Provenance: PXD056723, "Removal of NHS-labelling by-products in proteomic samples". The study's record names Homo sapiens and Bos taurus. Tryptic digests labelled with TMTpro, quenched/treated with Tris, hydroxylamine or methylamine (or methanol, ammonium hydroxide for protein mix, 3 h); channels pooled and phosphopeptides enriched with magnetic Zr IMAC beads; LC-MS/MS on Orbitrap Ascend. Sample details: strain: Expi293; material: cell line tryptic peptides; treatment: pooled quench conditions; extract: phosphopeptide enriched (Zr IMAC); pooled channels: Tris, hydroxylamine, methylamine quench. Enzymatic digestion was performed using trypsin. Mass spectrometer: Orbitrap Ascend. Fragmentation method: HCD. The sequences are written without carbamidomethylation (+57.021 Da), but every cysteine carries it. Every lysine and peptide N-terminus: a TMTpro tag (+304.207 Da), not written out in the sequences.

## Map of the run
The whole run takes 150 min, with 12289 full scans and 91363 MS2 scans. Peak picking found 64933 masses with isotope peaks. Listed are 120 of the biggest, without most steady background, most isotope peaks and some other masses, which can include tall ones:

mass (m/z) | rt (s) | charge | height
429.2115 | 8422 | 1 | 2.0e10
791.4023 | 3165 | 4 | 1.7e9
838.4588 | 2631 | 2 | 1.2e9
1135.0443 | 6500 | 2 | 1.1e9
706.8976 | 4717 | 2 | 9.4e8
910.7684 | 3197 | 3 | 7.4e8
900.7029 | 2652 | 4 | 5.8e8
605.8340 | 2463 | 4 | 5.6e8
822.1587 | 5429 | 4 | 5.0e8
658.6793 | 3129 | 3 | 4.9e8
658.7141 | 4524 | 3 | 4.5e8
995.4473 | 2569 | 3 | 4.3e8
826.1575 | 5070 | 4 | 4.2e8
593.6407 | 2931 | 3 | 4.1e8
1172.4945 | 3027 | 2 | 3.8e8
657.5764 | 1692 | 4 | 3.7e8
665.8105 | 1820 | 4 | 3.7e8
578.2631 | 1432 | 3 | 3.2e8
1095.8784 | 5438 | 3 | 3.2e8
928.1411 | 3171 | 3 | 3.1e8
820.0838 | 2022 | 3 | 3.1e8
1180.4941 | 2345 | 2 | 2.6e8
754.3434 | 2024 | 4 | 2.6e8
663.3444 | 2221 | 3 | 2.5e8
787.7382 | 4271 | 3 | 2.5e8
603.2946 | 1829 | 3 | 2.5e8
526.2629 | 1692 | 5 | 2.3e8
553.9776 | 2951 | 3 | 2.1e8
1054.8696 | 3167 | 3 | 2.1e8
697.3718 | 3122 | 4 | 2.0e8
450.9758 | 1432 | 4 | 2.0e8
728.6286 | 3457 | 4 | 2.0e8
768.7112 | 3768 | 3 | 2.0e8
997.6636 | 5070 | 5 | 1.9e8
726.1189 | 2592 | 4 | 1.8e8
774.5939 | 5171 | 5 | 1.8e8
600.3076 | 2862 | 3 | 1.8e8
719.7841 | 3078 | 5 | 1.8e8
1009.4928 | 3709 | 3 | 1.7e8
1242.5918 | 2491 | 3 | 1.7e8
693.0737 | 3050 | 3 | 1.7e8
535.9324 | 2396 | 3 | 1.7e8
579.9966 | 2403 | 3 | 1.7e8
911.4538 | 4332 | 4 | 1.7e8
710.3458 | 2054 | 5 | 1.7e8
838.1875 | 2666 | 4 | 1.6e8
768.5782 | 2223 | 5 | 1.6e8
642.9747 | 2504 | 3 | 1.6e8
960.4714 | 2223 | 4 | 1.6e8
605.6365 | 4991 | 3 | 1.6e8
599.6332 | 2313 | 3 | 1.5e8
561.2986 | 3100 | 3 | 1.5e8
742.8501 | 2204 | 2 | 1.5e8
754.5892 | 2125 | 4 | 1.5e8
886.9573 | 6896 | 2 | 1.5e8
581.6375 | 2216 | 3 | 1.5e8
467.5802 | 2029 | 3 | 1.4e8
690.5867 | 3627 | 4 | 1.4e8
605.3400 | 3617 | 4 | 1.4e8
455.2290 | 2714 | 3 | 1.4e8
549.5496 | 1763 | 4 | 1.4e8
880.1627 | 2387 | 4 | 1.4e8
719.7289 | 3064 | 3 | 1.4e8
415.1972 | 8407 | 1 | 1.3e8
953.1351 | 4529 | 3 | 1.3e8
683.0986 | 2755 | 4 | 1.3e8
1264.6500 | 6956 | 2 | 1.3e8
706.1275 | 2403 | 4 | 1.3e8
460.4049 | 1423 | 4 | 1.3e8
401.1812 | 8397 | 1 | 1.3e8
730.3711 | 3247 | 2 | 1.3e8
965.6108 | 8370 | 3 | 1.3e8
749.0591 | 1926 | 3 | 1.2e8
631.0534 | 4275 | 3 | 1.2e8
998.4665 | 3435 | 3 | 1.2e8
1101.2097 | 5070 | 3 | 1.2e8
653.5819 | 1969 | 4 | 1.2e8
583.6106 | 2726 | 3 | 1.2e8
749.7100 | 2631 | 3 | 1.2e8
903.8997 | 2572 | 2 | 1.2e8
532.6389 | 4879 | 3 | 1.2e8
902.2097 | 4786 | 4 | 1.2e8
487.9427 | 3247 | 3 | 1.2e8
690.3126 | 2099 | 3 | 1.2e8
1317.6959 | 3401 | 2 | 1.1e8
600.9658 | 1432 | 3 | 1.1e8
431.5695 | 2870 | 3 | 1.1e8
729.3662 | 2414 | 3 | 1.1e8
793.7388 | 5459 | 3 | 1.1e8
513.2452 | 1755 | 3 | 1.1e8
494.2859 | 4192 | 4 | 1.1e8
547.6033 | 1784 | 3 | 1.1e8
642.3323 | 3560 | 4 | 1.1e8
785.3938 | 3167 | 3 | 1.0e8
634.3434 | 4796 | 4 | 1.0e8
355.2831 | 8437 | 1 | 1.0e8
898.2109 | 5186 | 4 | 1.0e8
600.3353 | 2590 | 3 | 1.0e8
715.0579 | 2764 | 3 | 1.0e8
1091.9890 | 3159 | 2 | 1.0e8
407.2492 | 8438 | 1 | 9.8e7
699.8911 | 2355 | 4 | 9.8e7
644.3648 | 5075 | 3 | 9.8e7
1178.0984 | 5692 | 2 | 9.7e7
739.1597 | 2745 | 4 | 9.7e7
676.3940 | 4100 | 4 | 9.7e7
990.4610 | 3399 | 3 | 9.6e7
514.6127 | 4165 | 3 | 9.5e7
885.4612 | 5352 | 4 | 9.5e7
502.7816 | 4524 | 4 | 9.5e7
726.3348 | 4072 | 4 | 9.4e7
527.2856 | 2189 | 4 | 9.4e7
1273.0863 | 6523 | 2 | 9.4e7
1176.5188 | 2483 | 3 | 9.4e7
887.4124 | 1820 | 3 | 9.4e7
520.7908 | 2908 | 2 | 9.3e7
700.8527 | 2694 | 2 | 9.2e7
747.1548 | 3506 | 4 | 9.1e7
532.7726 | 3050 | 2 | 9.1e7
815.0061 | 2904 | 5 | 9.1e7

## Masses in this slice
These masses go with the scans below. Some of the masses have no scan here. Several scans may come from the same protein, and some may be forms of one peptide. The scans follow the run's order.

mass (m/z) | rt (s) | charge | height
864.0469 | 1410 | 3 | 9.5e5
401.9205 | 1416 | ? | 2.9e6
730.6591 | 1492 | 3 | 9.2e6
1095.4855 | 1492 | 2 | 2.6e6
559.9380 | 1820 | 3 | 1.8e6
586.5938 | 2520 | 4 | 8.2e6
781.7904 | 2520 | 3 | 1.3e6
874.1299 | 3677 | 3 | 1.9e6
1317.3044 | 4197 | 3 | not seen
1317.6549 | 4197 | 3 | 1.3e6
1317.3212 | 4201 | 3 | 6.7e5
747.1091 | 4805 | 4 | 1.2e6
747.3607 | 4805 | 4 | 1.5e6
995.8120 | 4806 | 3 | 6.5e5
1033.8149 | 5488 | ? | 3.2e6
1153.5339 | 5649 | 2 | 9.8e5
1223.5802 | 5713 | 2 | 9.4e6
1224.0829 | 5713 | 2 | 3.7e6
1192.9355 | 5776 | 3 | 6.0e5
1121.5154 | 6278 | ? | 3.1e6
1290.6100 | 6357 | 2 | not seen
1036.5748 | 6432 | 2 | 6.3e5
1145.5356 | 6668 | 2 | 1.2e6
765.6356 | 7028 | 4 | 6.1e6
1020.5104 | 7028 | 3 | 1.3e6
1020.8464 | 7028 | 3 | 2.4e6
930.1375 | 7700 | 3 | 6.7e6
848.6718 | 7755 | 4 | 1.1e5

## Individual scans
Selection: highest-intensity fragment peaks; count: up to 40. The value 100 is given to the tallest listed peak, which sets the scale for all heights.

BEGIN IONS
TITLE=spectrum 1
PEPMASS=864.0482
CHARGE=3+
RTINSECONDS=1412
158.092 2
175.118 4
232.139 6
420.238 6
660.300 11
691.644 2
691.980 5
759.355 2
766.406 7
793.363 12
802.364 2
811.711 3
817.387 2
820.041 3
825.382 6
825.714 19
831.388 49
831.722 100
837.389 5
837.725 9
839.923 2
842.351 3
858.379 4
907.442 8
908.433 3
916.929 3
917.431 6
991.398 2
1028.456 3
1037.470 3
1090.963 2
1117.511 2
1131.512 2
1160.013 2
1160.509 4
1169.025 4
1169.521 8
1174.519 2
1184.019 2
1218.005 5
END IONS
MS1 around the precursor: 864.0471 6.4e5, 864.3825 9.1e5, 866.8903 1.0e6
Marked peaks: 175.118 -> y1 +R, 232.139 -> y2 +G, 660.300 -> y7, 991.398 -> y10 +SED, 842.351 -> y16^2, 420.238 -> b1 +D, 907.442 -> b5, 158.092 -> y1-NH3, 793.363 -> y16-H3PO4^2, 916.929 -> b14-H3PO4^2, 831.388 -> precursor-H3PO4^3, 858.379 -> precursor-NH3^3, 831.722 -> precursor-H3PO4^3 M+1, 917.431 -> b14-H3PO4^2 M+1
Candidate peptides:
#1 DERSDS(+79.97)RAQAVSEDAGGNEGR, probability 75%
#2 DERSDSRAQAVS(+79.97)EDAGGNEGR, probability 15%
The peaks do not settle the modification site.
Protein: Eukaryotic translation initiation factor 3 subunit B (EIF3B, P55884)

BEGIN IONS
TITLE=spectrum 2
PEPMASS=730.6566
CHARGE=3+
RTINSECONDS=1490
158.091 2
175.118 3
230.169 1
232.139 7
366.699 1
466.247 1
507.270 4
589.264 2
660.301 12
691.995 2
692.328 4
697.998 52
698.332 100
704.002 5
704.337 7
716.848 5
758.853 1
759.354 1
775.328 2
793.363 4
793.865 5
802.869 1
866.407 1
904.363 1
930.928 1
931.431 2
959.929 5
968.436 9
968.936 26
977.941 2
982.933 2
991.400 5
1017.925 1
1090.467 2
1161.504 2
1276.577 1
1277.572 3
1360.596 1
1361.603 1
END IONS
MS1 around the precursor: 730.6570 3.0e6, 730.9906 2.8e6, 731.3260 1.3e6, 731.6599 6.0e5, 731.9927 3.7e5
Marked peaks: 175.118 -> y1 +R, 232.139 -> y2 +G, 589.264 -> y6, 660.301 -> y7 +A, 775.328 -> y8 +D, 904.363 -> y9 +E, 991.400 -> y10 +S, 1090.467 -> y11 +V, 1161.504 -> y12 +A, 1360.596 -> y14 +AQ, 758.853 -> y15^2 +R, 507.270 -> b2 +SD, 158.091 -> y1-NH3, 793.363 -> y16-H3PO4^2, 366.699 -> b4-H3PO4^2, 466.247 -> b6-H3PO4^2, 716.848 -> b11-H3PO4^2, 866.407 -> b15-H3PO4^2, 930.928 -> b16-H3PO4^2, 697.998 -> precursor-H3PO4^3, 698.332 -> precursor-H3PO4^3 M+1, 759.354 -> y15^2 M+1, 793.865 -> y16-H3PO4^2 M+1, 931.431 -> b16-H3PO4^2 M+1, 1361.603 -> y14 M+1
Candidate peptides:
#1 SDS(+79.97)RAQAVSEDAGGNEGR, probability 98%
Protein: Eukaryotic translation initiation factor 3 subunit B (EIF3B, P55884)

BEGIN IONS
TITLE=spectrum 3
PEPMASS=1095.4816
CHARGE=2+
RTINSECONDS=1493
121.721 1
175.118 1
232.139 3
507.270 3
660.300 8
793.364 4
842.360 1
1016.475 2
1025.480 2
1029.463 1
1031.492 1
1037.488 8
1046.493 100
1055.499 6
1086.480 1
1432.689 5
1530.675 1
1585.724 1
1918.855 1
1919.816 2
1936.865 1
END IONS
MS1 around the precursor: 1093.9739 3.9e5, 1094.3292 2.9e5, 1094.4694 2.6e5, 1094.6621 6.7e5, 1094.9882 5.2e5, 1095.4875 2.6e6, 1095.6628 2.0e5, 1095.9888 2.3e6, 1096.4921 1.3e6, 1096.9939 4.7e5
The same neutral mass as scan 2, in a different charge state and at about the same time. Shared peaks include that scan's b2, y1, y2 and y7.
Marked peaks: 175.118 -> y1 +R, 232.139 -> y2 +G, 660.300 -> y7, 842.360 -> y16^2, 507.270 -> b2 +SD, 1029.463 -> b6, 1530.675 -> b11, 1585.724 -> y16-H3PO4, 793.364 -> y16-H3PO4^2, 1432.689 -> b11-H3PO4, 1046.493 -> precursor-H3PO4^2, 1086.480 -> precursor-H2O^2
Candidate peptides:
#1 SDS(+79.97)RAQAVSEDAGGNEGR, probability 85%
#2 SDSRAQAVS(+79.97)EDAGGNEGR, probability 5%
The peaks do not settle the modification site.
Protein: Eukaryotic translation initiation factor 3 subunit B (EIF3B, P55884)

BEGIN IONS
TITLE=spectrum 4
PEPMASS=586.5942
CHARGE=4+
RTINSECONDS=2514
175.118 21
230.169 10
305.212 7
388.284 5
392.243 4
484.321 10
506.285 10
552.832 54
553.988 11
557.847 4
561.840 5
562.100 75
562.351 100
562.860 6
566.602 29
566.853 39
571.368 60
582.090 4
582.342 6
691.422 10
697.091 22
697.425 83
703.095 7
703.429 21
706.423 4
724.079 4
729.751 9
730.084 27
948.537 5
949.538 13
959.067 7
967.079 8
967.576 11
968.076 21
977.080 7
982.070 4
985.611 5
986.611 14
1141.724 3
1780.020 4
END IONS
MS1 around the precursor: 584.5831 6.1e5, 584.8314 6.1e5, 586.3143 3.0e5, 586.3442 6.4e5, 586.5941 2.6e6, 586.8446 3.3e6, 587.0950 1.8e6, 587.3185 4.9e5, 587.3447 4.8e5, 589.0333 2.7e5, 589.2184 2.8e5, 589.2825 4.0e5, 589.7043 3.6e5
Marked peaks: 175.118 -> y1 +R, 484.321 -> y4 +PIV, 1141.724 -> y7 +PQK, 571.368 -> y7^2, 392.243 -> b1 +S, 506.285 -> b2 +N, 562.860 -> y7-NH3^2, 552.832 -> b5-H3PO4^2, 986.611 -> b10-H3PO4^2, 562.100 -> precursor-H3PO4^4, 582.090 -> precursor-H2O^4, 582.342 -> precursor-NH3^4, 305.212 -> intact tag, 562.351 -> precursor-H3PO4^4 M+1
Candidate peptides:
#1 SNPKS(+79.97)PQKPIVR, probability 99%
Protein: Serine/threonine-protein kinase B-raf (BRAF, P15056)

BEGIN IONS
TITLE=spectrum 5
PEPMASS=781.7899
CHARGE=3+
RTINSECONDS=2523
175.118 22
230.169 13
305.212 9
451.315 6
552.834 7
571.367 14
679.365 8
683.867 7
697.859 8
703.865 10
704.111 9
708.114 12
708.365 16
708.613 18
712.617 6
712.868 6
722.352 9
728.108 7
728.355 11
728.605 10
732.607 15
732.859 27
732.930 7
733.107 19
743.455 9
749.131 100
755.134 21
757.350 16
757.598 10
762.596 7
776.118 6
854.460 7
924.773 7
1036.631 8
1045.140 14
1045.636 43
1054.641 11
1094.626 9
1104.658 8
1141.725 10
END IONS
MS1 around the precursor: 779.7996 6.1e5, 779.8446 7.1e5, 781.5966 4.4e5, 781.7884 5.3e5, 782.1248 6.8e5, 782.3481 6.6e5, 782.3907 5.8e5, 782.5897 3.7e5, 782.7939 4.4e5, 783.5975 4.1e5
Marked peaks: 175.118 -> y1 +R, 1141.725 -> y7, 571.367 -> y7^2, 1104.658 -> b5-H3PO4, 552.834 -> b5-H3PO4^2, 749.131 -> precursor-H3PO4^3, 776.118 -> precursor-NH3^3, 305.212 -> intact tag
Candidate peptides:
#1 SNPKS(+79.97)PQKPIVR, probability 50%
#2 S(+79.97)NPKSPQKPIVR, probability 10%
#3 something unlisted, probability 40%
The peaks do not settle the modification site.
Protein: Serine/threonine-protein kinase B-raf (BRAF, P15056), if the peptide is right

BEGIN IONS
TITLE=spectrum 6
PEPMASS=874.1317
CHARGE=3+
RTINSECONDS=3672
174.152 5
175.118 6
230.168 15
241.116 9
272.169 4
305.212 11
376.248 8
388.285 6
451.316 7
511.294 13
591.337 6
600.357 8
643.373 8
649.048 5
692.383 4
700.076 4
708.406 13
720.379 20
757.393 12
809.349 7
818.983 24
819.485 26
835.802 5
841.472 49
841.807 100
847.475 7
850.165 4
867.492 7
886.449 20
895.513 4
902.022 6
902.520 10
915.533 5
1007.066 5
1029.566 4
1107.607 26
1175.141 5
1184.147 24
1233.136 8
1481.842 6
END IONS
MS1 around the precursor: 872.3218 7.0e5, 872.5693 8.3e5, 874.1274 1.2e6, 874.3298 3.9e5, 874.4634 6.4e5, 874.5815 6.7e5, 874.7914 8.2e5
Marked peaks: 175.118 -> y1 +R, 272.169 -> y2 +P, 511.294 -> y5 +PAA, 1107.607 -> y11, 818.983 -> y13^2 +PK, 376.248 -> b1 +A, 591.337 -> b3 +SQ, 720.379 -> b4 +E, 757.393 -> b8^2, 902.022 -> y15-H3PO4^2, 886.449 -> b6-H3PO4, 708.406 -> b8-H3PO4^2, 692.383 -> a4, 841.472 -> precursor-H3PO4^3, 305.212 -> intact tag, 819.485 -> y13^2 M+1, 841.807 -> precursor-H3PO4^3 M+1, 902.520 -> y15-H3PO4^2 M+1
Candidate peptides:
#1 ASQEPS(+79.97)PKPGTEVIPAAPR, probability 90%
Protein: FLYWCH family member 2 (FLYWCH2, Q96CP2)

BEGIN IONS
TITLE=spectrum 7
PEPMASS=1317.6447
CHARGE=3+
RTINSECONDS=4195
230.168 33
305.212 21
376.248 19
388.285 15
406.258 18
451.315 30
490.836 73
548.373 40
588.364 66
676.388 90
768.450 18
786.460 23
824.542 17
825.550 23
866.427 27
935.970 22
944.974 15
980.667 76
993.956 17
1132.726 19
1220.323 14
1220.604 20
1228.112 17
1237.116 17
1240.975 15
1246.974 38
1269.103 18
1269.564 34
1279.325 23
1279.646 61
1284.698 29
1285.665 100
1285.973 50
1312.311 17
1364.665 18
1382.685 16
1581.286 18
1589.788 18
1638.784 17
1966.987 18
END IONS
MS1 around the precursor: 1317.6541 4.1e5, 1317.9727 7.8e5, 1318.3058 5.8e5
Marked peaks: 451.315 -> y1 +K, 548.373 -> y2 +P, 980.667 -> y3 +K, 490.836 -> y3^2, 376.248 -> b1 +A, 676.388 -> b4 +TAQ, 305.212 -> intact tag
Candidate peptides:
#1 ATAQPPT(+79.97)ETGESSQAEEN(+0.98)IEAVDETKPK, probability 10%
#2 ATAQPPTETGESSQAEENIEAVDET(+79.97)KPK at M+1, probability 10%
#3 ATAQPPT(+79.97)ETGESSQAEENIEAVDETKPK at M+1, probability 10%
#4 ATAQPPTETGES(+79.97)SQAEENIEAVDETKPK at M+1, probability 10%
#5 something unlisted, probability 60%
Protein: Neuromodulin (GAP43, P17677), if the peptide is right

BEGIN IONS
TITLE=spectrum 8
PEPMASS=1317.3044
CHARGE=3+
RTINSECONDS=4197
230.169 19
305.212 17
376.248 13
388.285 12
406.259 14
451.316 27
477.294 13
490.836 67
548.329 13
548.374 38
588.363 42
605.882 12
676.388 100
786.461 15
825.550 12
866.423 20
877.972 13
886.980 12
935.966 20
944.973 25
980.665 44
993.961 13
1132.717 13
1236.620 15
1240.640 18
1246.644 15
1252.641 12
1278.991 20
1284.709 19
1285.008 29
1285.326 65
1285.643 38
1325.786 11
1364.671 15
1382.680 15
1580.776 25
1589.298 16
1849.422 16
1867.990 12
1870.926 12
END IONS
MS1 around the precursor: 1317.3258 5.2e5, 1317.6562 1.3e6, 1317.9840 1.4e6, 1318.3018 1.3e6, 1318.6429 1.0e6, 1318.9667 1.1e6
Marked peaks: 451.316 -> y1 +K, 548.374 -> y2 +P, 980.665 -> y3 +K, 490.836 -> y3^2, 605.882 -> y5^2 +ET, 1325.786 -> y6 +D, 376.248 -> b1 +A, 477.294 -> b2 +T, 548.329 -> b3 +A, 676.388 -> b4 +Q, 1240.640 -> b10-H2O, 305.212 -> intact tag
Candidate peptides:
#1 ATAQPPTETGES(+79.97)SQAEENIEAVDETKPK, probability 25%
#2 ATAQPPT(+79.97)ETGESSQAEENIEAVDETKPK, probability 25%
#3 ATAQPPTETGESS(+79.97)QAEENIEAVDETKPK, probability 20%
#4 ATAQPPTET(+79.97)GESSQAEENIEAVDETKPK, probability 15%
The peaks do not settle the modification site.
Protein: Neuromodulin (GAP43, P17677)

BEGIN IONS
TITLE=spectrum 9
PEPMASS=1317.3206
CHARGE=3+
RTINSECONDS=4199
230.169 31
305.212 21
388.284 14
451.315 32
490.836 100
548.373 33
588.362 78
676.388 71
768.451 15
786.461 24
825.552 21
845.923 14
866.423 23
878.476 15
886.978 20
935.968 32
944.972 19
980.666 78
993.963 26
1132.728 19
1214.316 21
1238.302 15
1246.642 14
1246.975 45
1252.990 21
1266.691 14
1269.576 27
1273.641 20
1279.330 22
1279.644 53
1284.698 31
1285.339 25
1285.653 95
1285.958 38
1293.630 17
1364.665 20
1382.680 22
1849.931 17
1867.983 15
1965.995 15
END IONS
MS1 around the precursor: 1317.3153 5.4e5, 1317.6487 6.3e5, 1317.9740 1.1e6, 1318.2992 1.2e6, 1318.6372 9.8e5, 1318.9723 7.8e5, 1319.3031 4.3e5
Marked peaks: 451.315 -> y1 +K, 548.373 -> y2 +P, 980.666 -> y3 +K, 490.836 -> y3^2, 676.388 -> b4, 305.212 -> intact tag
Candidate peptides:
#1 ATAQPPTETGESSQAEENIEAVDET(+79.97)KPK, probability 20%
#2 ATAQPPT(+79.97)ETGESSQAEENIEAVDETKPK, probability 10%
#3 ATAQPPTETGES(+79.97)SQAEENIEAVDETKPK, probability 10%
#4 ATAQPPTETGESS(+79.97)QAEENIEAVDETKPK, probability 10%
#5 something unlisted, probability 50%
The peaks do not settle the modification site.
Protein: Neuromodulin (GAP43, P17677), if the peptide is right

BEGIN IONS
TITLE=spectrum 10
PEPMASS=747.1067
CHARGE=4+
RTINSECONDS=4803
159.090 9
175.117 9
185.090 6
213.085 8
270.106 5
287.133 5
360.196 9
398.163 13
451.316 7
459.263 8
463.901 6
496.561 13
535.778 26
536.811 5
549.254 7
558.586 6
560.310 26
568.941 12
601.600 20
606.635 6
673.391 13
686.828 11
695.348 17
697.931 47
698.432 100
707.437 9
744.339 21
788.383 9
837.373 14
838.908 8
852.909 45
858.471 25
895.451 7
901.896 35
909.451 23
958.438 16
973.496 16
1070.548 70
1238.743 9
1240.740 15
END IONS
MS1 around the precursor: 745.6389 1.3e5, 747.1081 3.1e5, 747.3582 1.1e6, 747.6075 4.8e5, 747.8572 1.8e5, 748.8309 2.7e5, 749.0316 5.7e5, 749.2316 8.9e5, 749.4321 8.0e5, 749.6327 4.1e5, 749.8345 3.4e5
Marked peaks: 175.117 -> y1 +R, 360.196 -> y3 +GQ, 459.263 -> y4 +V, 560.310 -> y5 +T, 673.391 -> y6 +I, 858.471 -> y8 +GQ, 973.496 -> y9 +D, 1070.548 -> y10 +P, 535.778 -> y10^2, 686.828 -> b9^2, 744.339 -> b10^2 +D, 496.561 -> b10^3, 837.373 -> b11^2 +W, 558.586 -> b11^3, 901.896 -> b12^2 +E, 601.600 -> b12^3, 958.438 -> b13^2 +I, 536.811 -> b7-H3PO4^2, 695.348 -> b10-H3PO4^2, 788.383 -> b11-H3PO4^2, 852.909 -> b12-H3PO4^2, 909.451 -> b13-H3PO4^2, 185.090 -> PD-CO internal, 213.085 -> PD internal, 270.106 -> PDG internal, 398.163 -> PDGQ internal, 159.090 -> Imm-W
Candidate peptides:
#1 TLGRRDS(+79.97)SDDWEIPDGQITVGQR, probability 50%
#2 T(+79.97)LGRRDSSDDWEIPDGQITVGQR, probability 40%
#3 TLGRRDSS(+79.97)DDWEIPDGQITVGQR, probability 5%
The peaks do not settle the modification site.
Protein: Serine/threonine-protein kinase B-raf (BRAF, P15056)

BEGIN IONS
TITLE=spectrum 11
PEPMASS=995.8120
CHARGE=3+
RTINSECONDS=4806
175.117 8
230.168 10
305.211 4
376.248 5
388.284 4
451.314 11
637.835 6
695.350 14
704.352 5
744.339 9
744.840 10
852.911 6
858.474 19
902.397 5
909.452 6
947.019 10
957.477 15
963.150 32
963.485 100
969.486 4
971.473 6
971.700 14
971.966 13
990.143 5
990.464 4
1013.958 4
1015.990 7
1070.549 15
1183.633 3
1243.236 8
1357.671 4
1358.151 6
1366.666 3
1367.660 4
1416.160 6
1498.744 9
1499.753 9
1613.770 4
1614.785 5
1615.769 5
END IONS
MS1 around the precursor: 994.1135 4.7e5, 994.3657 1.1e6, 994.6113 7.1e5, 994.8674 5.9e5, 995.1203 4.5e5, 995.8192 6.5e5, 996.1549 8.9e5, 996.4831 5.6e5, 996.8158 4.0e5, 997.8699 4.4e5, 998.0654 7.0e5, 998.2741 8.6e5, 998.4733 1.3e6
Marked peaks: 175.117 -> y1 +R, 858.474 -> y8, 1070.549 -> y10 +PD, 1183.633 -> y11 +I, 1498.744 -> y13 +WE, 1613.770 -> y14 +D, 744.339 -> b10^2, 637.835 -> b9-H3PO4^2, 695.350 -> b10-H3PO4^2, 852.911 -> b12-H3PO4^2, 909.452 -> b13-H3PO4^2, 963.150 -> precursor-H3PO4^3, 990.143 -> precursor-NH3^3, 305.211 -> intact tag, 744.840 -> b10^2 M+1, 963.485 -> precursor-H3PO4^3 M+1, 1499.753 -> y13 M+1, 1614.785 -> y14 M+1
Candidate peptides:
#1 TLGRRDS(+79.97)SDDWEIPDGQITVGQR, probability 40%
#2 TLGRRDSS(+79.97)DDWEIPDGQITVGQR, probability 35%
#3 T(+79.97)LGRRDSSDDWEIPDGQITVGQR, probability 15%
The peaks do not settle the modification site.
Protein: Serine/threonine-protein kinase B-raf (BRAF, P15056)

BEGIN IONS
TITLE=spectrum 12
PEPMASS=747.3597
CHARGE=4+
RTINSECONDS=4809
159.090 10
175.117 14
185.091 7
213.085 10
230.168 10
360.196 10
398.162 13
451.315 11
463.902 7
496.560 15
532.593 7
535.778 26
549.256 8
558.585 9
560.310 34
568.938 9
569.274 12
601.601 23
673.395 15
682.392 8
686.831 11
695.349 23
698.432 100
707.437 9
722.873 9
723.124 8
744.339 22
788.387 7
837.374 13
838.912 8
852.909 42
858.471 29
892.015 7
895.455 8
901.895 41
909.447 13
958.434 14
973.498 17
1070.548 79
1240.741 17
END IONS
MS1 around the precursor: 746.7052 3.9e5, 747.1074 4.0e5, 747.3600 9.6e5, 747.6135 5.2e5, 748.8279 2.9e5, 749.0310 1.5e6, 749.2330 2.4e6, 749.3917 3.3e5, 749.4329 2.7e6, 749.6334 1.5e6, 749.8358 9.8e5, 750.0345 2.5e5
Marked peaks: 175.117 -> y1 +R, 360.196 -> y3 +GQ, 560.310 -> y5 +TV, 673.395 -> y6 +I, 858.471 -> y8 +GQ, 973.498 -> y9 +D, 1070.548 -> y10 +P, 535.778 -> y10^2, 686.831 -> b9^2, 744.339 -> b10^2 +D, 496.560 -> b10^3, 837.374 -> b11^2 +W, 558.585 -> b11^3, 901.895 -> b12^2 +E, 601.601 -> b12^3, 958.434 -> b13^2 +I, 695.349 -> b10-H3PO4^2, 788.387 -> b11-H3PO4^2, 852.909 -> b12-H3PO4^2, 909.447 -> b13-H3PO4^2, 185.091 -> PD-CO internal, 213.085 -> PD internal, 398.162 -> PDGQ internal, 159.090 -> Imm-W
Candidate peptides:
#1 TLGRRDS(+79.97)SDDWEIPDGQITVGQR at M+1, probability 40%
#2 TLGRRDSS(+79.97)DDWEIPDGQITVGQR at M+1, probability 30%
#3 T(+79.97)LGRRDSSDDWEIPDGQITVGQR at M+1, probability 25%
The peaks do not settle the modification site.
Protein: Serine/threonine-protein kinase B-raf (BRAF, P15056)

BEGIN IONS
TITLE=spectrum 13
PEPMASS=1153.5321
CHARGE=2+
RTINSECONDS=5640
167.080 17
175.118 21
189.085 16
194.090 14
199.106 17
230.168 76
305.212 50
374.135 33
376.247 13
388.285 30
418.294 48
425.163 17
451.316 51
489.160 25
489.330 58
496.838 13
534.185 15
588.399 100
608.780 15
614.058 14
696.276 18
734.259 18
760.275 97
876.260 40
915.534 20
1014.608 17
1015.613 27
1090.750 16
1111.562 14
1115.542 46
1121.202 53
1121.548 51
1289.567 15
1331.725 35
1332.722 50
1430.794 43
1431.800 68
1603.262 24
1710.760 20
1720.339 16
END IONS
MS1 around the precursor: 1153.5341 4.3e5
Marked peaks: 876.260 -> y7, 418.294 -> b1 +L, 489.330 -> b2 +A, 588.399 -> b3 +V, 915.534 -> b6 +PTE, 1014.608 -> b7 +V, 1331.725 -> b10 +STE, 1430.794 -> b11 +V, 189.085 -> y2-H3PO4, 374.135 -> PEM(+15.99) internal, 489.160 -> PEM(+15.99)D internal, 305.212 -> intact tag, 1332.722 -> b10 M+1, 1431.800 -> b11 M+1
Candidate peptides:
#1 LAVPTEVSTEVPEM(+15.99)DTS(+79.97)T, probability 50%
#2 LAVPTEVSTEVPEM(+15.99)DT(+79.97)ST, probability 35%
The peaks do not settle the modification site.
Protein: Zinc finger protein 593 (ZNF593, O00488)

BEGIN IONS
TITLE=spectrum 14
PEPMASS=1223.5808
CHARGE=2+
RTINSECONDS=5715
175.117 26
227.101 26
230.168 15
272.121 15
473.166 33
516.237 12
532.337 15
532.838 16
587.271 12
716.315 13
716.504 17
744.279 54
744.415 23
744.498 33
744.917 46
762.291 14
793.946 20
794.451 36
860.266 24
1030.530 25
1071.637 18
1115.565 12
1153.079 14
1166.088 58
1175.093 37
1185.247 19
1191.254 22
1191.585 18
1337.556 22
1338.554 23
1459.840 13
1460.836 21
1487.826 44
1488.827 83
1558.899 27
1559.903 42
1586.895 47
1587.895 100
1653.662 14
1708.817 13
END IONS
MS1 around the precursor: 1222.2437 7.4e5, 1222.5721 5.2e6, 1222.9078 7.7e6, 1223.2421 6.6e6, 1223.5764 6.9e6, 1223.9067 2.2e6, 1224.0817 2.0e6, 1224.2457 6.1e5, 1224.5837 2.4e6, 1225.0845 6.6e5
Marked peaks: 860.266 -> y7, 744.498 -> b4, 1071.637 -> b7 +PTE, 1487.826 -> b11, 744.415 -> b11^2, 1586.895 -> b12 +V, 793.946 -> b12^2, 762.291 -> y7-H3PO4, 716.504 -> a4, 1558.899 -> a12, 794.451 -> b12^2 M+1, 1559.903 -> a12 M+1
Candidate peptides:
#1 RLAVPTEVSTEVPEMDT(+79.97)ST, probability 30%
#2 RLAVPTEVSTEVPEMDTS(+79.97)T, probability 30%
#3 something unlisted, probability 40%
The peaks do not settle the modification site.
Protein: Zinc finger protein 593 (ZNF593, O00488), if the peptide is right

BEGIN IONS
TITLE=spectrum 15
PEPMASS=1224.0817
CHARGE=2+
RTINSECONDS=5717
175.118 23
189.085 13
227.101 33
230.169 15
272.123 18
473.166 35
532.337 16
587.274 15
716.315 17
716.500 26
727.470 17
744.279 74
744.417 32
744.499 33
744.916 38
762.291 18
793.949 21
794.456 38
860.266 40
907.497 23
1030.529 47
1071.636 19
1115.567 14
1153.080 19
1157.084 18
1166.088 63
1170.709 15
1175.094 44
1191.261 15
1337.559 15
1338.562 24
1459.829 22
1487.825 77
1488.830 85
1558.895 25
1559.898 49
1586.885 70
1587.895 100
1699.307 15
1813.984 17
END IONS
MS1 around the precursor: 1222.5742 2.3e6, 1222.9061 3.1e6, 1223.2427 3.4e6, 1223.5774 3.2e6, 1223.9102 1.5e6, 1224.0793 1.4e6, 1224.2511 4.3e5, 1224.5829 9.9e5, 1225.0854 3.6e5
Marked peaks: 860.266 -> y7, 744.499 -> b4, 1071.636 -> b7 +PTE, 1170.709 -> b8 +V, 1487.825 -> b11 +STE, 744.417 -> b11^2, 1586.885 -> b12 +V, 793.949 -> b12^2, 189.085 -> y2-H2O, 762.291 -> y7-H3PO4, 727.470 -> b4-NH3, 716.500 -> a4, 1459.829 -> a11, 1558.895 -> a12, 473.166 -> PEMD internal, 744.916 -> b11^2 M+1, 794.456 -> b12^2 M+1, 1488.830 -> b11 M+1, 1559.898 -> a12 M+1, 1587.895 -> b12 M+1
Candidate peptides:
#1 RLAVPTEVSTEVPEMDT(+79.97)ST at M+1, probability 50%
#2 RLAVPTEVSTEVPEMDTS(+79.97)T at M+1, probability 40%
The peaks do not settle the modification site.
Protein: Zinc finger protein 593 (ZNF593, O00488)

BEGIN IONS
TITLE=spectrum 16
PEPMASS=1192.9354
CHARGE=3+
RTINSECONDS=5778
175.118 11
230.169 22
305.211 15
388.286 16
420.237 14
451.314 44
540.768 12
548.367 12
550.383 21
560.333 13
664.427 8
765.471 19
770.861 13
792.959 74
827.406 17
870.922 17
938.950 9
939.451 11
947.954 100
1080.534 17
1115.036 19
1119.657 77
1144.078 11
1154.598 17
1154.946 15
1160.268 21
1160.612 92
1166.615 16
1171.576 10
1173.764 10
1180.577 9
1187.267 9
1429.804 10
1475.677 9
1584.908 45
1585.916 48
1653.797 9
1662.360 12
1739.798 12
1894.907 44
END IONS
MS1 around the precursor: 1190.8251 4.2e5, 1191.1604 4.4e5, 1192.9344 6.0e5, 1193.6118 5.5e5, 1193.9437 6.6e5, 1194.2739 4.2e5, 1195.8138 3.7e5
Marked peaks: 451.314 -> y1 +K, 550.383 -> y2 +V, 664.427 -> y3 +N, 765.471 -> y4 +T, 1119.657 -> y8, 560.333 -> y8^2, 1584.908 -> y13, 792.959 -> y13^2, 420.237 -> b1 +D, 1080.534 -> b7, 540.768 -> b7^2, 770.861 -> b13^2, 1653.797 -> b14 +L, 827.406 -> b14^2, 870.922 -> b15^2 +S, 1894.907 -> b17-H3PO4, 947.954 -> b17-H3PO4^2, 1180.577 -> b22-H3PO4^2, 1160.268 -> precursor-H3PO4^3, 1187.267 -> precursor-NH3^3, 305.211 -> intact tag, 1585.916 -> y13 M+1
Candidate peptides:
#1 DQGFRGDGGSTTGLSAT(+79.97)PPASLPGSLTNVK, probability 85%
#2 something unlisted, probability 15%
Protein: Serine/threonine-protein kinase B-raf (BRAF, P15056)

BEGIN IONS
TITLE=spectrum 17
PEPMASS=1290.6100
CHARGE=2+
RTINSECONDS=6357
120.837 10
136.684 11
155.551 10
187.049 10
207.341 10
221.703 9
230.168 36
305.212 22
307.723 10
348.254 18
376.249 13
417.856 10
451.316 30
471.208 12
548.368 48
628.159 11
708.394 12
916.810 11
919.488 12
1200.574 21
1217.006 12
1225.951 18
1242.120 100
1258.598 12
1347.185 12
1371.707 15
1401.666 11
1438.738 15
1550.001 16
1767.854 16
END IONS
Marked peaks: 451.316 -> y1 +K, 548.368 -> y2 +P, 376.249 -> b1 +A, 708.394 -> b4 +GFQ, 1200.574 -> b8, 919.488 -> y6-H3PO4, 348.254 -> a1, 305.212 -> intact tag
Candidate peptides:
#1 AGFQTEDFSLYACAS(+79.97)PK, probability 90%
Protein: Serine/threonine-protein kinase B-raf (BRAF, P15056)

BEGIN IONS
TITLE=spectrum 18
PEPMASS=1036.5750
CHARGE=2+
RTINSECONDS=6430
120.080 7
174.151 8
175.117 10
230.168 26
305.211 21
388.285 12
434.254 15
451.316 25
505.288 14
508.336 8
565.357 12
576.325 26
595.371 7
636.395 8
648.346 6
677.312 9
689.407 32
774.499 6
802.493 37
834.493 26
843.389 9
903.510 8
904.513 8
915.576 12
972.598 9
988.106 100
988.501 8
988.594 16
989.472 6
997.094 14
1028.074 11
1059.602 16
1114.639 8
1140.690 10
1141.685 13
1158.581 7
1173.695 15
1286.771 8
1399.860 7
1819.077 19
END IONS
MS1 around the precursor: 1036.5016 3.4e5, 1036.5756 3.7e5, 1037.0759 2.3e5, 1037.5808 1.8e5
Marked peaks: 451.316 -> y1 +K, 565.357 -> y2 +N, 636.395 -> y3 +A, 834.493 -> y5 +PT, 434.254 -> b1 +E, 505.288 -> b2 +A, 576.325 -> b3 +A, 689.407 -> b4 +L, 802.493 -> b5 +I, 915.576 -> b6 +L, 972.598 -> b7 +G, 903.510 -> y6-H3PO4, 1059.602 -> y8-H3PO4, 1140.690 -> b9-H3PO4, 774.499 -> a5, 1028.074 -> precursor-NH3^2, 305.211 -> intact tag, 904.513 -> y6-H3PO4 M+1, 1141.685 -> b9-H3PO4 M+1
Candidate peptides:
#1 EAALILGVS(+79.97)PTANK, probability 99%
Protein: Mitochondrial import inner membrane translocase subunit TIM14 (DNAJC19, Q96DA6)

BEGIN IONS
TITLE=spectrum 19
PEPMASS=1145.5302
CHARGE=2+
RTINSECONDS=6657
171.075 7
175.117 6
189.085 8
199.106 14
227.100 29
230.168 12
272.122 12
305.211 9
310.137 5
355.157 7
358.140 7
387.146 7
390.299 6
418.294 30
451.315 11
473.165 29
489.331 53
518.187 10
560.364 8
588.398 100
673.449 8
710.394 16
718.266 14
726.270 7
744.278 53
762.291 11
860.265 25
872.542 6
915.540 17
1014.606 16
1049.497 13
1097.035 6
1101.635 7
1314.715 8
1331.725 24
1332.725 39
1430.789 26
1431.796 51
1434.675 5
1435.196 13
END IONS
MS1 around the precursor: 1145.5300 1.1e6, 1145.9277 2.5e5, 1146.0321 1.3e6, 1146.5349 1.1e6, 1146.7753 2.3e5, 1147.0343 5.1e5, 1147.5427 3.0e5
Marked peaks: 860.265 -> y7, 418.294 -> b1 +L, 489.331 -> b2 +A, 588.398 -> b3 +V, 915.540 -> b6 +PTE, 1014.606 -> b7 +V, 1101.635 -> b8 +S, 1331.725 -> b10 +TE, 1430.789 -> b11 +V, 189.085 -> y2-H3PO4, 762.291 -> y7-H3PO4, 390.299 -> a1, 199.106 -> PT internal, 227.100 -> PE internal, 358.140 -> PEM internal, 473.165 -> PEMD internal, 305.211 -> intact tag, 1332.725 -> b10 M+1
Candidate peptides:
#1 LAVPTEVSTEVPEMDTS(+79.97)T, probability 60%
#2 LAVPTEVSTEVPEMDT(+79.97)ST, probability 35%
The peaks do not settle the modification site.
Protein: Zinc finger protein 593 (ZNF593, O00488)

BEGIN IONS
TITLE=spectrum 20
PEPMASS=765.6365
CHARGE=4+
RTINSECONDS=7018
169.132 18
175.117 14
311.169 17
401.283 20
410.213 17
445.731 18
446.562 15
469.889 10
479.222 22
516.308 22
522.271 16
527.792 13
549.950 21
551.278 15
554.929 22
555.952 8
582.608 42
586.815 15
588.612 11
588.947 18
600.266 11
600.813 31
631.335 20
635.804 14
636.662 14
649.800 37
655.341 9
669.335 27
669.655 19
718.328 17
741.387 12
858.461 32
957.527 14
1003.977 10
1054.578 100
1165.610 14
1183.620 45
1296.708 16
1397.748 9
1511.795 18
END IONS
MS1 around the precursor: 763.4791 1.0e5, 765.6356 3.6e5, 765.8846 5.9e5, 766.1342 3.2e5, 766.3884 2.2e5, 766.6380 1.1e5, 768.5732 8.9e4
Marked peaks: 175.117 -> y1 +R, 401.283 -> y3 +LI, 516.308 -> y4 +D, 631.335 -> y5 +D, 858.461 -> y7 +NI, 957.527 -> y8 +V, 1054.578 -> y9 +P, 527.792 -> y9^2, 1183.620 -> y10 +E, 1296.708 -> y11 +I, 1397.748 -> y12 +T, 1511.795 -> y13 +N, 600.266 -> b8^2, 649.800 -> b9^2 +V, 718.328 -> b10^2 +H, 479.222 -> b10^3, 554.929 -> b12^3 +IN, 588.612 -> b13^3 +T, 1165.610 -> y10-H2O, 410.213 -> b5-H3PO4^2, 445.731 -> b6-H3PO4^2, 551.278 -> b8-H3PO4^2, 600.813 -> b9-H3PO4^2, 669.335 -> b10-H3PO4^2, 311.169 -> PNV internal, 588.947 -> b13^3 M+1
Candidate peptides:
#1 DRSSS(+79.97)APNVHINTIEPVNIDDLIR, probability 45%
#2 DRSS(+79.97)SAPNVHINTIEPVNIDDLIR, probability 30%
#3 DRS(+79.97)SSAPNVHINTIEPVNIDDLIR, probability 20%
The peaks do not settle the modification site.
Protein: Serine/threonine-protein kinase B-raf (BRAF, P15056)

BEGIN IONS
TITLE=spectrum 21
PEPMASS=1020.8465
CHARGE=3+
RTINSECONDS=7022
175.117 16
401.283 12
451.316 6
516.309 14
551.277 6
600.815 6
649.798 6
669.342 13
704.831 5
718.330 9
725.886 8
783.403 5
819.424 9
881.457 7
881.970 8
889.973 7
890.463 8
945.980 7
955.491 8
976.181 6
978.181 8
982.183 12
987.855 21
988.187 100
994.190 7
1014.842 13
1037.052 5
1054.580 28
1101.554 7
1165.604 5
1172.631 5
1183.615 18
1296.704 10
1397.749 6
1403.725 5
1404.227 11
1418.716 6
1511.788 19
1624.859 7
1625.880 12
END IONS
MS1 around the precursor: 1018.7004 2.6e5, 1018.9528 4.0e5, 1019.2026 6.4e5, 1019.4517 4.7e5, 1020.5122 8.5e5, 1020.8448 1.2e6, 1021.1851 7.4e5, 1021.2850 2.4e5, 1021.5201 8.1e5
Marked peaks: 175.117 -> y1 +R, 401.283 -> y3 +LI, 516.309 -> y4 +D, 1054.580 -> y9, 1183.615 -> y10 +E, 1296.704 -> y11 +I, 1397.749 -> y12 +T, 1511.788 -> y13 +N, 649.798 -> b9^2, 718.330 -> b10^2 +H, 1165.604 -> y10-H2O, 819.424 -> b5-H3PO4, 890.463 -> b6-H3PO4, 551.277 -> b8-H3PO4^2, 600.815 -> b9-H3PO4^2, 669.342 -> b10-H3PO4^2, 725.886 -> b11-H3PO4^2, 889.973 -> b14-H3PO4^2, 987.855 -> precursor-H3PO4^3, 1014.842 -> precursor-NH3^3, 988.187 -> precursor-H3PO4^3 M+1
Candidate peptides:
#1 DRSSS(+79.97)APNVHINTIEPVNIDDLIR at M+1, probability 45%
#2 DRSS(+79.97)SAPNVHINTIEPVNIDDLIR at M+1, probability 30%
#3 DRS(+79.97)SSAPNVHINTIEPVNIDDLIR at M+1, probability 25%
The peaks do not settle the modification site.
Protein: Serine/threonine-protein kinase B-raf (BRAF, P15056)

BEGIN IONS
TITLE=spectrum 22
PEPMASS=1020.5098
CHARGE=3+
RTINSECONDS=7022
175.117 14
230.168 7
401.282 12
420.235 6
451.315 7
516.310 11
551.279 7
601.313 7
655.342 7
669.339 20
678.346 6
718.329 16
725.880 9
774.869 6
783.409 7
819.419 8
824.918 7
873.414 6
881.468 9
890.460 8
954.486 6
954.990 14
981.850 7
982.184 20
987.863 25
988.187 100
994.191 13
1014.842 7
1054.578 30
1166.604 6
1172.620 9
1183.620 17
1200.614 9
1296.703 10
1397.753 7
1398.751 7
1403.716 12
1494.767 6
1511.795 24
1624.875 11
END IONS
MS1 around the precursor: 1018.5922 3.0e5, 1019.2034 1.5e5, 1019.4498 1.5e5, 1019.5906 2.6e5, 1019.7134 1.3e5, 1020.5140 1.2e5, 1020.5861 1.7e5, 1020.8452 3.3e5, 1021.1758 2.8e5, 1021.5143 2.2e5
Marked peaks: 175.117 -> y1 +R, 401.282 -> y3 +LI, 516.310 -> y4 +D, 1054.578 -> y9, 1183.620 -> y10 +E, 1296.703 -> y11 +I, 1397.753 -> y12 +T, 1511.795 -> y13 +N, 1624.875 -> y14 +I, 881.468 -> y15^2 +H, 420.235 -> b1 +D, 718.329 -> b10^2, 774.869 -> b11^2 +I, 1166.604 -> y10-NH3, 1494.767 -> y13-NH3, 819.419 -> b5-H3PO4, 890.460 -> b6-H3PO4, 551.279 -> b8-H3PO4^2, 1200.614 -> b9-H3PO4, 669.339 -> b10-H3PO4^2, 725.880 -> b11-H3PO4^2, 873.414 -> b13-H2O^2, 954.486 -> b15-H3PO4^2, 1014.842 -> precursor-NH3^3, 1398.751 -> y12 M+1
Candidate peptides:
#1 DRSSS(+79.97)APNVHINTIEPVNIDDLIR, probability 40%
#2 DRS(+79.97)SSAPNVHINTIEPVNIDDLIR, probability 30%
#3 DRSS(+79.97)SAPNVHINTIEPVNIDDLIR, probability 25%
The peaks do not settle the modification site.
Protein: Serine/threonine-protein kinase B-raf (BRAF, P15056)

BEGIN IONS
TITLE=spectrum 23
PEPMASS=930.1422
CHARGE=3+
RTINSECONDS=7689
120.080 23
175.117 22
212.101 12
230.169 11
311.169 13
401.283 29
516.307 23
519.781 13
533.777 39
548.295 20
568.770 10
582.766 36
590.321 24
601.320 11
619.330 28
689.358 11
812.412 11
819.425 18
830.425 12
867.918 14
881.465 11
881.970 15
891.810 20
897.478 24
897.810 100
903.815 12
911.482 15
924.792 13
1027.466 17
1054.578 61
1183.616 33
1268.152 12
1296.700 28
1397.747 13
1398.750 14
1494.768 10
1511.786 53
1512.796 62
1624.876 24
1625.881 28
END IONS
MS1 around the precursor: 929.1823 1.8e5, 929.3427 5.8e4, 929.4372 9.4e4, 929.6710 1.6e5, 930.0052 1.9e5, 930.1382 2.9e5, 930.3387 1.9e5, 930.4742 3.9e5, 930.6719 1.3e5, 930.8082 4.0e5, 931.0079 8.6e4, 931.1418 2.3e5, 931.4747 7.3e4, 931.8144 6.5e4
Marked peaks: 175.117 -> y1 +R, 401.283 -> y3 +LI, 516.307 -> y4 +D, 1054.578 -> y9, 1183.616 -> y10 +E, 1296.700 -> y11 +I, 1397.747 -> y12 +T, 1511.786 -> y13 +N, 1624.876 -> y14 +I, 881.465 -> y15^2 +H, 1027.466 -> b7, 582.766 -> b8^2 +H, 867.918 -> b13^2, 1494.768 -> y13-NH3, 548.295 -> b3-H3PO4, 619.330 -> b4-H3PO4, 830.425 -> b6-H3PO4, 533.777 -> b8-H3PO4^2, 590.321 -> b9-H3PO4^2, 897.478 -> precursor-H3PO4^3, 212.101 -> PN internal, 311.169 -> PNV internal, 881.970 -> y15^2 M+1, 1398.750 -> y12 M+1, 1512.796 -> y13 M+1, 1625.881 -> y14 M+1
Candidate peptides:
#1 S(+79.97)SSAPNVHINTIEPVNIDDLIR, probability 45%
#2 SSS(+79.97)APNVHINTIEPVNIDDLIR, probability 35%
#3 SS(+79.97)SAPNVHINTIEPVNIDDLIR, probability 20%
The peaks do not settle the modification site.
Protein: Serine/threonine-protein kinase B-raf (BRAF, P15056)

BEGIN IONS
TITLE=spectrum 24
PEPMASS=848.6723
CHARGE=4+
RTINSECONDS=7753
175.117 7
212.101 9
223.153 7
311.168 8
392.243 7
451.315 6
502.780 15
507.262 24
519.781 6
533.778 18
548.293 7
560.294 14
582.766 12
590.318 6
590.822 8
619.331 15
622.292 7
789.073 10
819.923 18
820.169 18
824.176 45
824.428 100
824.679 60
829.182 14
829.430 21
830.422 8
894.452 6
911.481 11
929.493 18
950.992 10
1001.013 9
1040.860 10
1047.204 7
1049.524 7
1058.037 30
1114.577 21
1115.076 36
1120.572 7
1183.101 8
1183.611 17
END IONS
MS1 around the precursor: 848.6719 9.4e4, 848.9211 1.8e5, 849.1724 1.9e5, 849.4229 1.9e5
Marked peaks: 175.117 -> y1 +R, 507.262 -> y4 +QGF, 622.292 -> y5 +D, 502.780 -> y8^2 +LIR, 560.294 -> y9^2 +D, 829.430 -> y14^2, 1001.013 -> y17^2 +TIE, 1058.037 -> y18^2 +N, 1114.577 -> y19^2 +I, 1183.101 -> y20^2 +H, 789.073 -> y20^3, 392.243 -> b1 +S, 582.766 -> b8^2, 1049.524 -> y18-NH3^2, 548.293 -> b3-H3PO4, 619.331 -> b4-H3PO4, 830.422 -> b6-H3PO4, 929.493 -> b7-H3PO4, 533.778 -> b8-H3PO4^2, 590.318 -> b9-H3PO4^2, 824.176 -> precursor-H3PO4^4, 212.101 -> PN internal, 311.168 -> PNV internal, 590.822 -> b9-H3PO4^2 M+1, 824.428 -> precursor-H3PO4^4 M+1, 824.679 -> precursor-H3PO4^4 M+2, 1115.076 -> y19^2 M+1, 1183.611 -> y20^2 M+1
Candidate peptides:
#1 SSS(+79.97)APNVHINTIEPVNIDDLIRDQGFR, probability 55%
#2 SS(+79.97)SAPNVHINTIEPVNIDDLIRDQGFR, probability 40%
The peaks do not settle the modification site.
Protein: Serine/threonine-protein kinase B-raf (BRAF, P15056)

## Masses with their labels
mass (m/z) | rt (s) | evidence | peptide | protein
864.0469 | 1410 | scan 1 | DERSDS(+79.97)RAQAVSEDAGGNEGR (site uncertain) | EIF3B
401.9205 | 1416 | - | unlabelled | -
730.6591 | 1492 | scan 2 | SDS(+79.97)RAQAVSEDAGGNEGR | EIF3B
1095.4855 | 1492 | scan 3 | SDS(+79.97)RAQAVSEDAGGNEGR (site uncertain) | EIF3B
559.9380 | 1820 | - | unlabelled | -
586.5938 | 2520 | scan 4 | SNPKS(+79.97)PQKPIVR | BRAF
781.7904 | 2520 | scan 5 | SNPKS(+79.97)PQKPIVR (only a guess) | BRAF, if the peptide is right
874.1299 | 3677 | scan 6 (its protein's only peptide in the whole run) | ASQEPS(+79.97)PKPGTEVIPAAPR | FLYWCH2 (rests on one peptide)
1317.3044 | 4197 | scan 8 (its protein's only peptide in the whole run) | ATAQPPTETGES(+79.97)SQAEENIEAVDETKPK (site uncertain) | GAP43 (rests on one peptide)
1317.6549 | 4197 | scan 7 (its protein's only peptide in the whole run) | ATAQPPT(+79.97)ETGESSQAEEN(+0.98)IEAVDETKPK (only a guess) | GAP43, if the peptide is right (rests on one peptide)
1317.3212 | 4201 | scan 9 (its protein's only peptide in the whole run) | ATAQPPTETGESSQAEENIEAVDET(+79.97)KPK (only a guess) | GAP43, if the peptide is right (rests on one peptide)
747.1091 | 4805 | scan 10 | TLGRRDS(+79.97)SDDWEIPDGQITVGQR (site uncertain) | BRAF
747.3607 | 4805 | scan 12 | TLGRRDS(+79.97)SDDWEIPDGQITVGQR at M+1 (site uncertain) | BRAF
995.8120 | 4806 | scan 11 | TLGRRDS(+79.97)SDDWEIPDGQITVGQR (site uncertain) | BRAF
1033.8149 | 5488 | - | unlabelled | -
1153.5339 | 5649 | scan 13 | LAVPTEVSTEVPEM(+15.99)DTS(+79.97)T (site uncertain) | ZNF593
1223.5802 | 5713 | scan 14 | RLAVPTEVSTEVPEMDT(+79.97)ST (only a guess) | ZNF593, if the peptide is right
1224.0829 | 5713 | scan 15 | RLAVPTEVSTEVPEMDT(+79.97)ST at M+1 (site uncertain) | ZNF593
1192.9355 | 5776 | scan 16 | DQGFRGDGGSTTGLSAT(+79.97)PPASLPGSLTNVK | BRAF
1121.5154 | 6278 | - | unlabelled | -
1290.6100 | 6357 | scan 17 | AGFQTEDFSLYACAS(+79.97)PK | BRAF
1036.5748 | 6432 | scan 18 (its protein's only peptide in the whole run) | EAALILGVS(+79.97)PTANK | DNAJC19 (rests on one peptide)
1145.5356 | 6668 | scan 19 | LAVPTEVSTEVPEMDTS(+79.97)T (site uncertain) | ZNF593
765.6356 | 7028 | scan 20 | DRSSS(+79.97)APNVHINTIEPVNIDDLIR (site uncertain) | BRAF
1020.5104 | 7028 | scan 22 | DRSSS(+79.97)APNVHINTIEPVNIDDLIR (site uncertain) | BRAF
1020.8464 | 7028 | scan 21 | DRSSS(+79.97)APNVHINTIEPVNIDDLIR at M+1 (site uncertain) | BRAF
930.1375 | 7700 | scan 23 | S(+79.97)SSAPNVHINTIEPVNIDDLIR (site uncertain) | BRAF
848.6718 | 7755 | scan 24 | SSS(+79.97)APNVHINTIEPVNIDDLIRDQGFR (site uncertain) | BRAF

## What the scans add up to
- Scans 1, 2 and 3: 2 peptides of Eukaryotic translation initiation factor 3 subunit B (EIF3B, P55884). These scans cover residues 114-134 of its 814 residues.
- Scans 4, 10, 11, 12, 16, 17, 20, 21, 22, 23 and 24: 7 peptides of Serine/threonine-protein kinase B-raf (BRAF, P15056). These scans cover residues 147-158, 361-414, 440-462 and 736-752 of its 766 residues. Scan 5 may belong here too.
- Scans 13, 15 and 19: 2 peptides of Zinc finger protein 593 (ZNF593, O00488). These scans cover residues 116-134 of its 134 residues. Scan 14 may belong here too.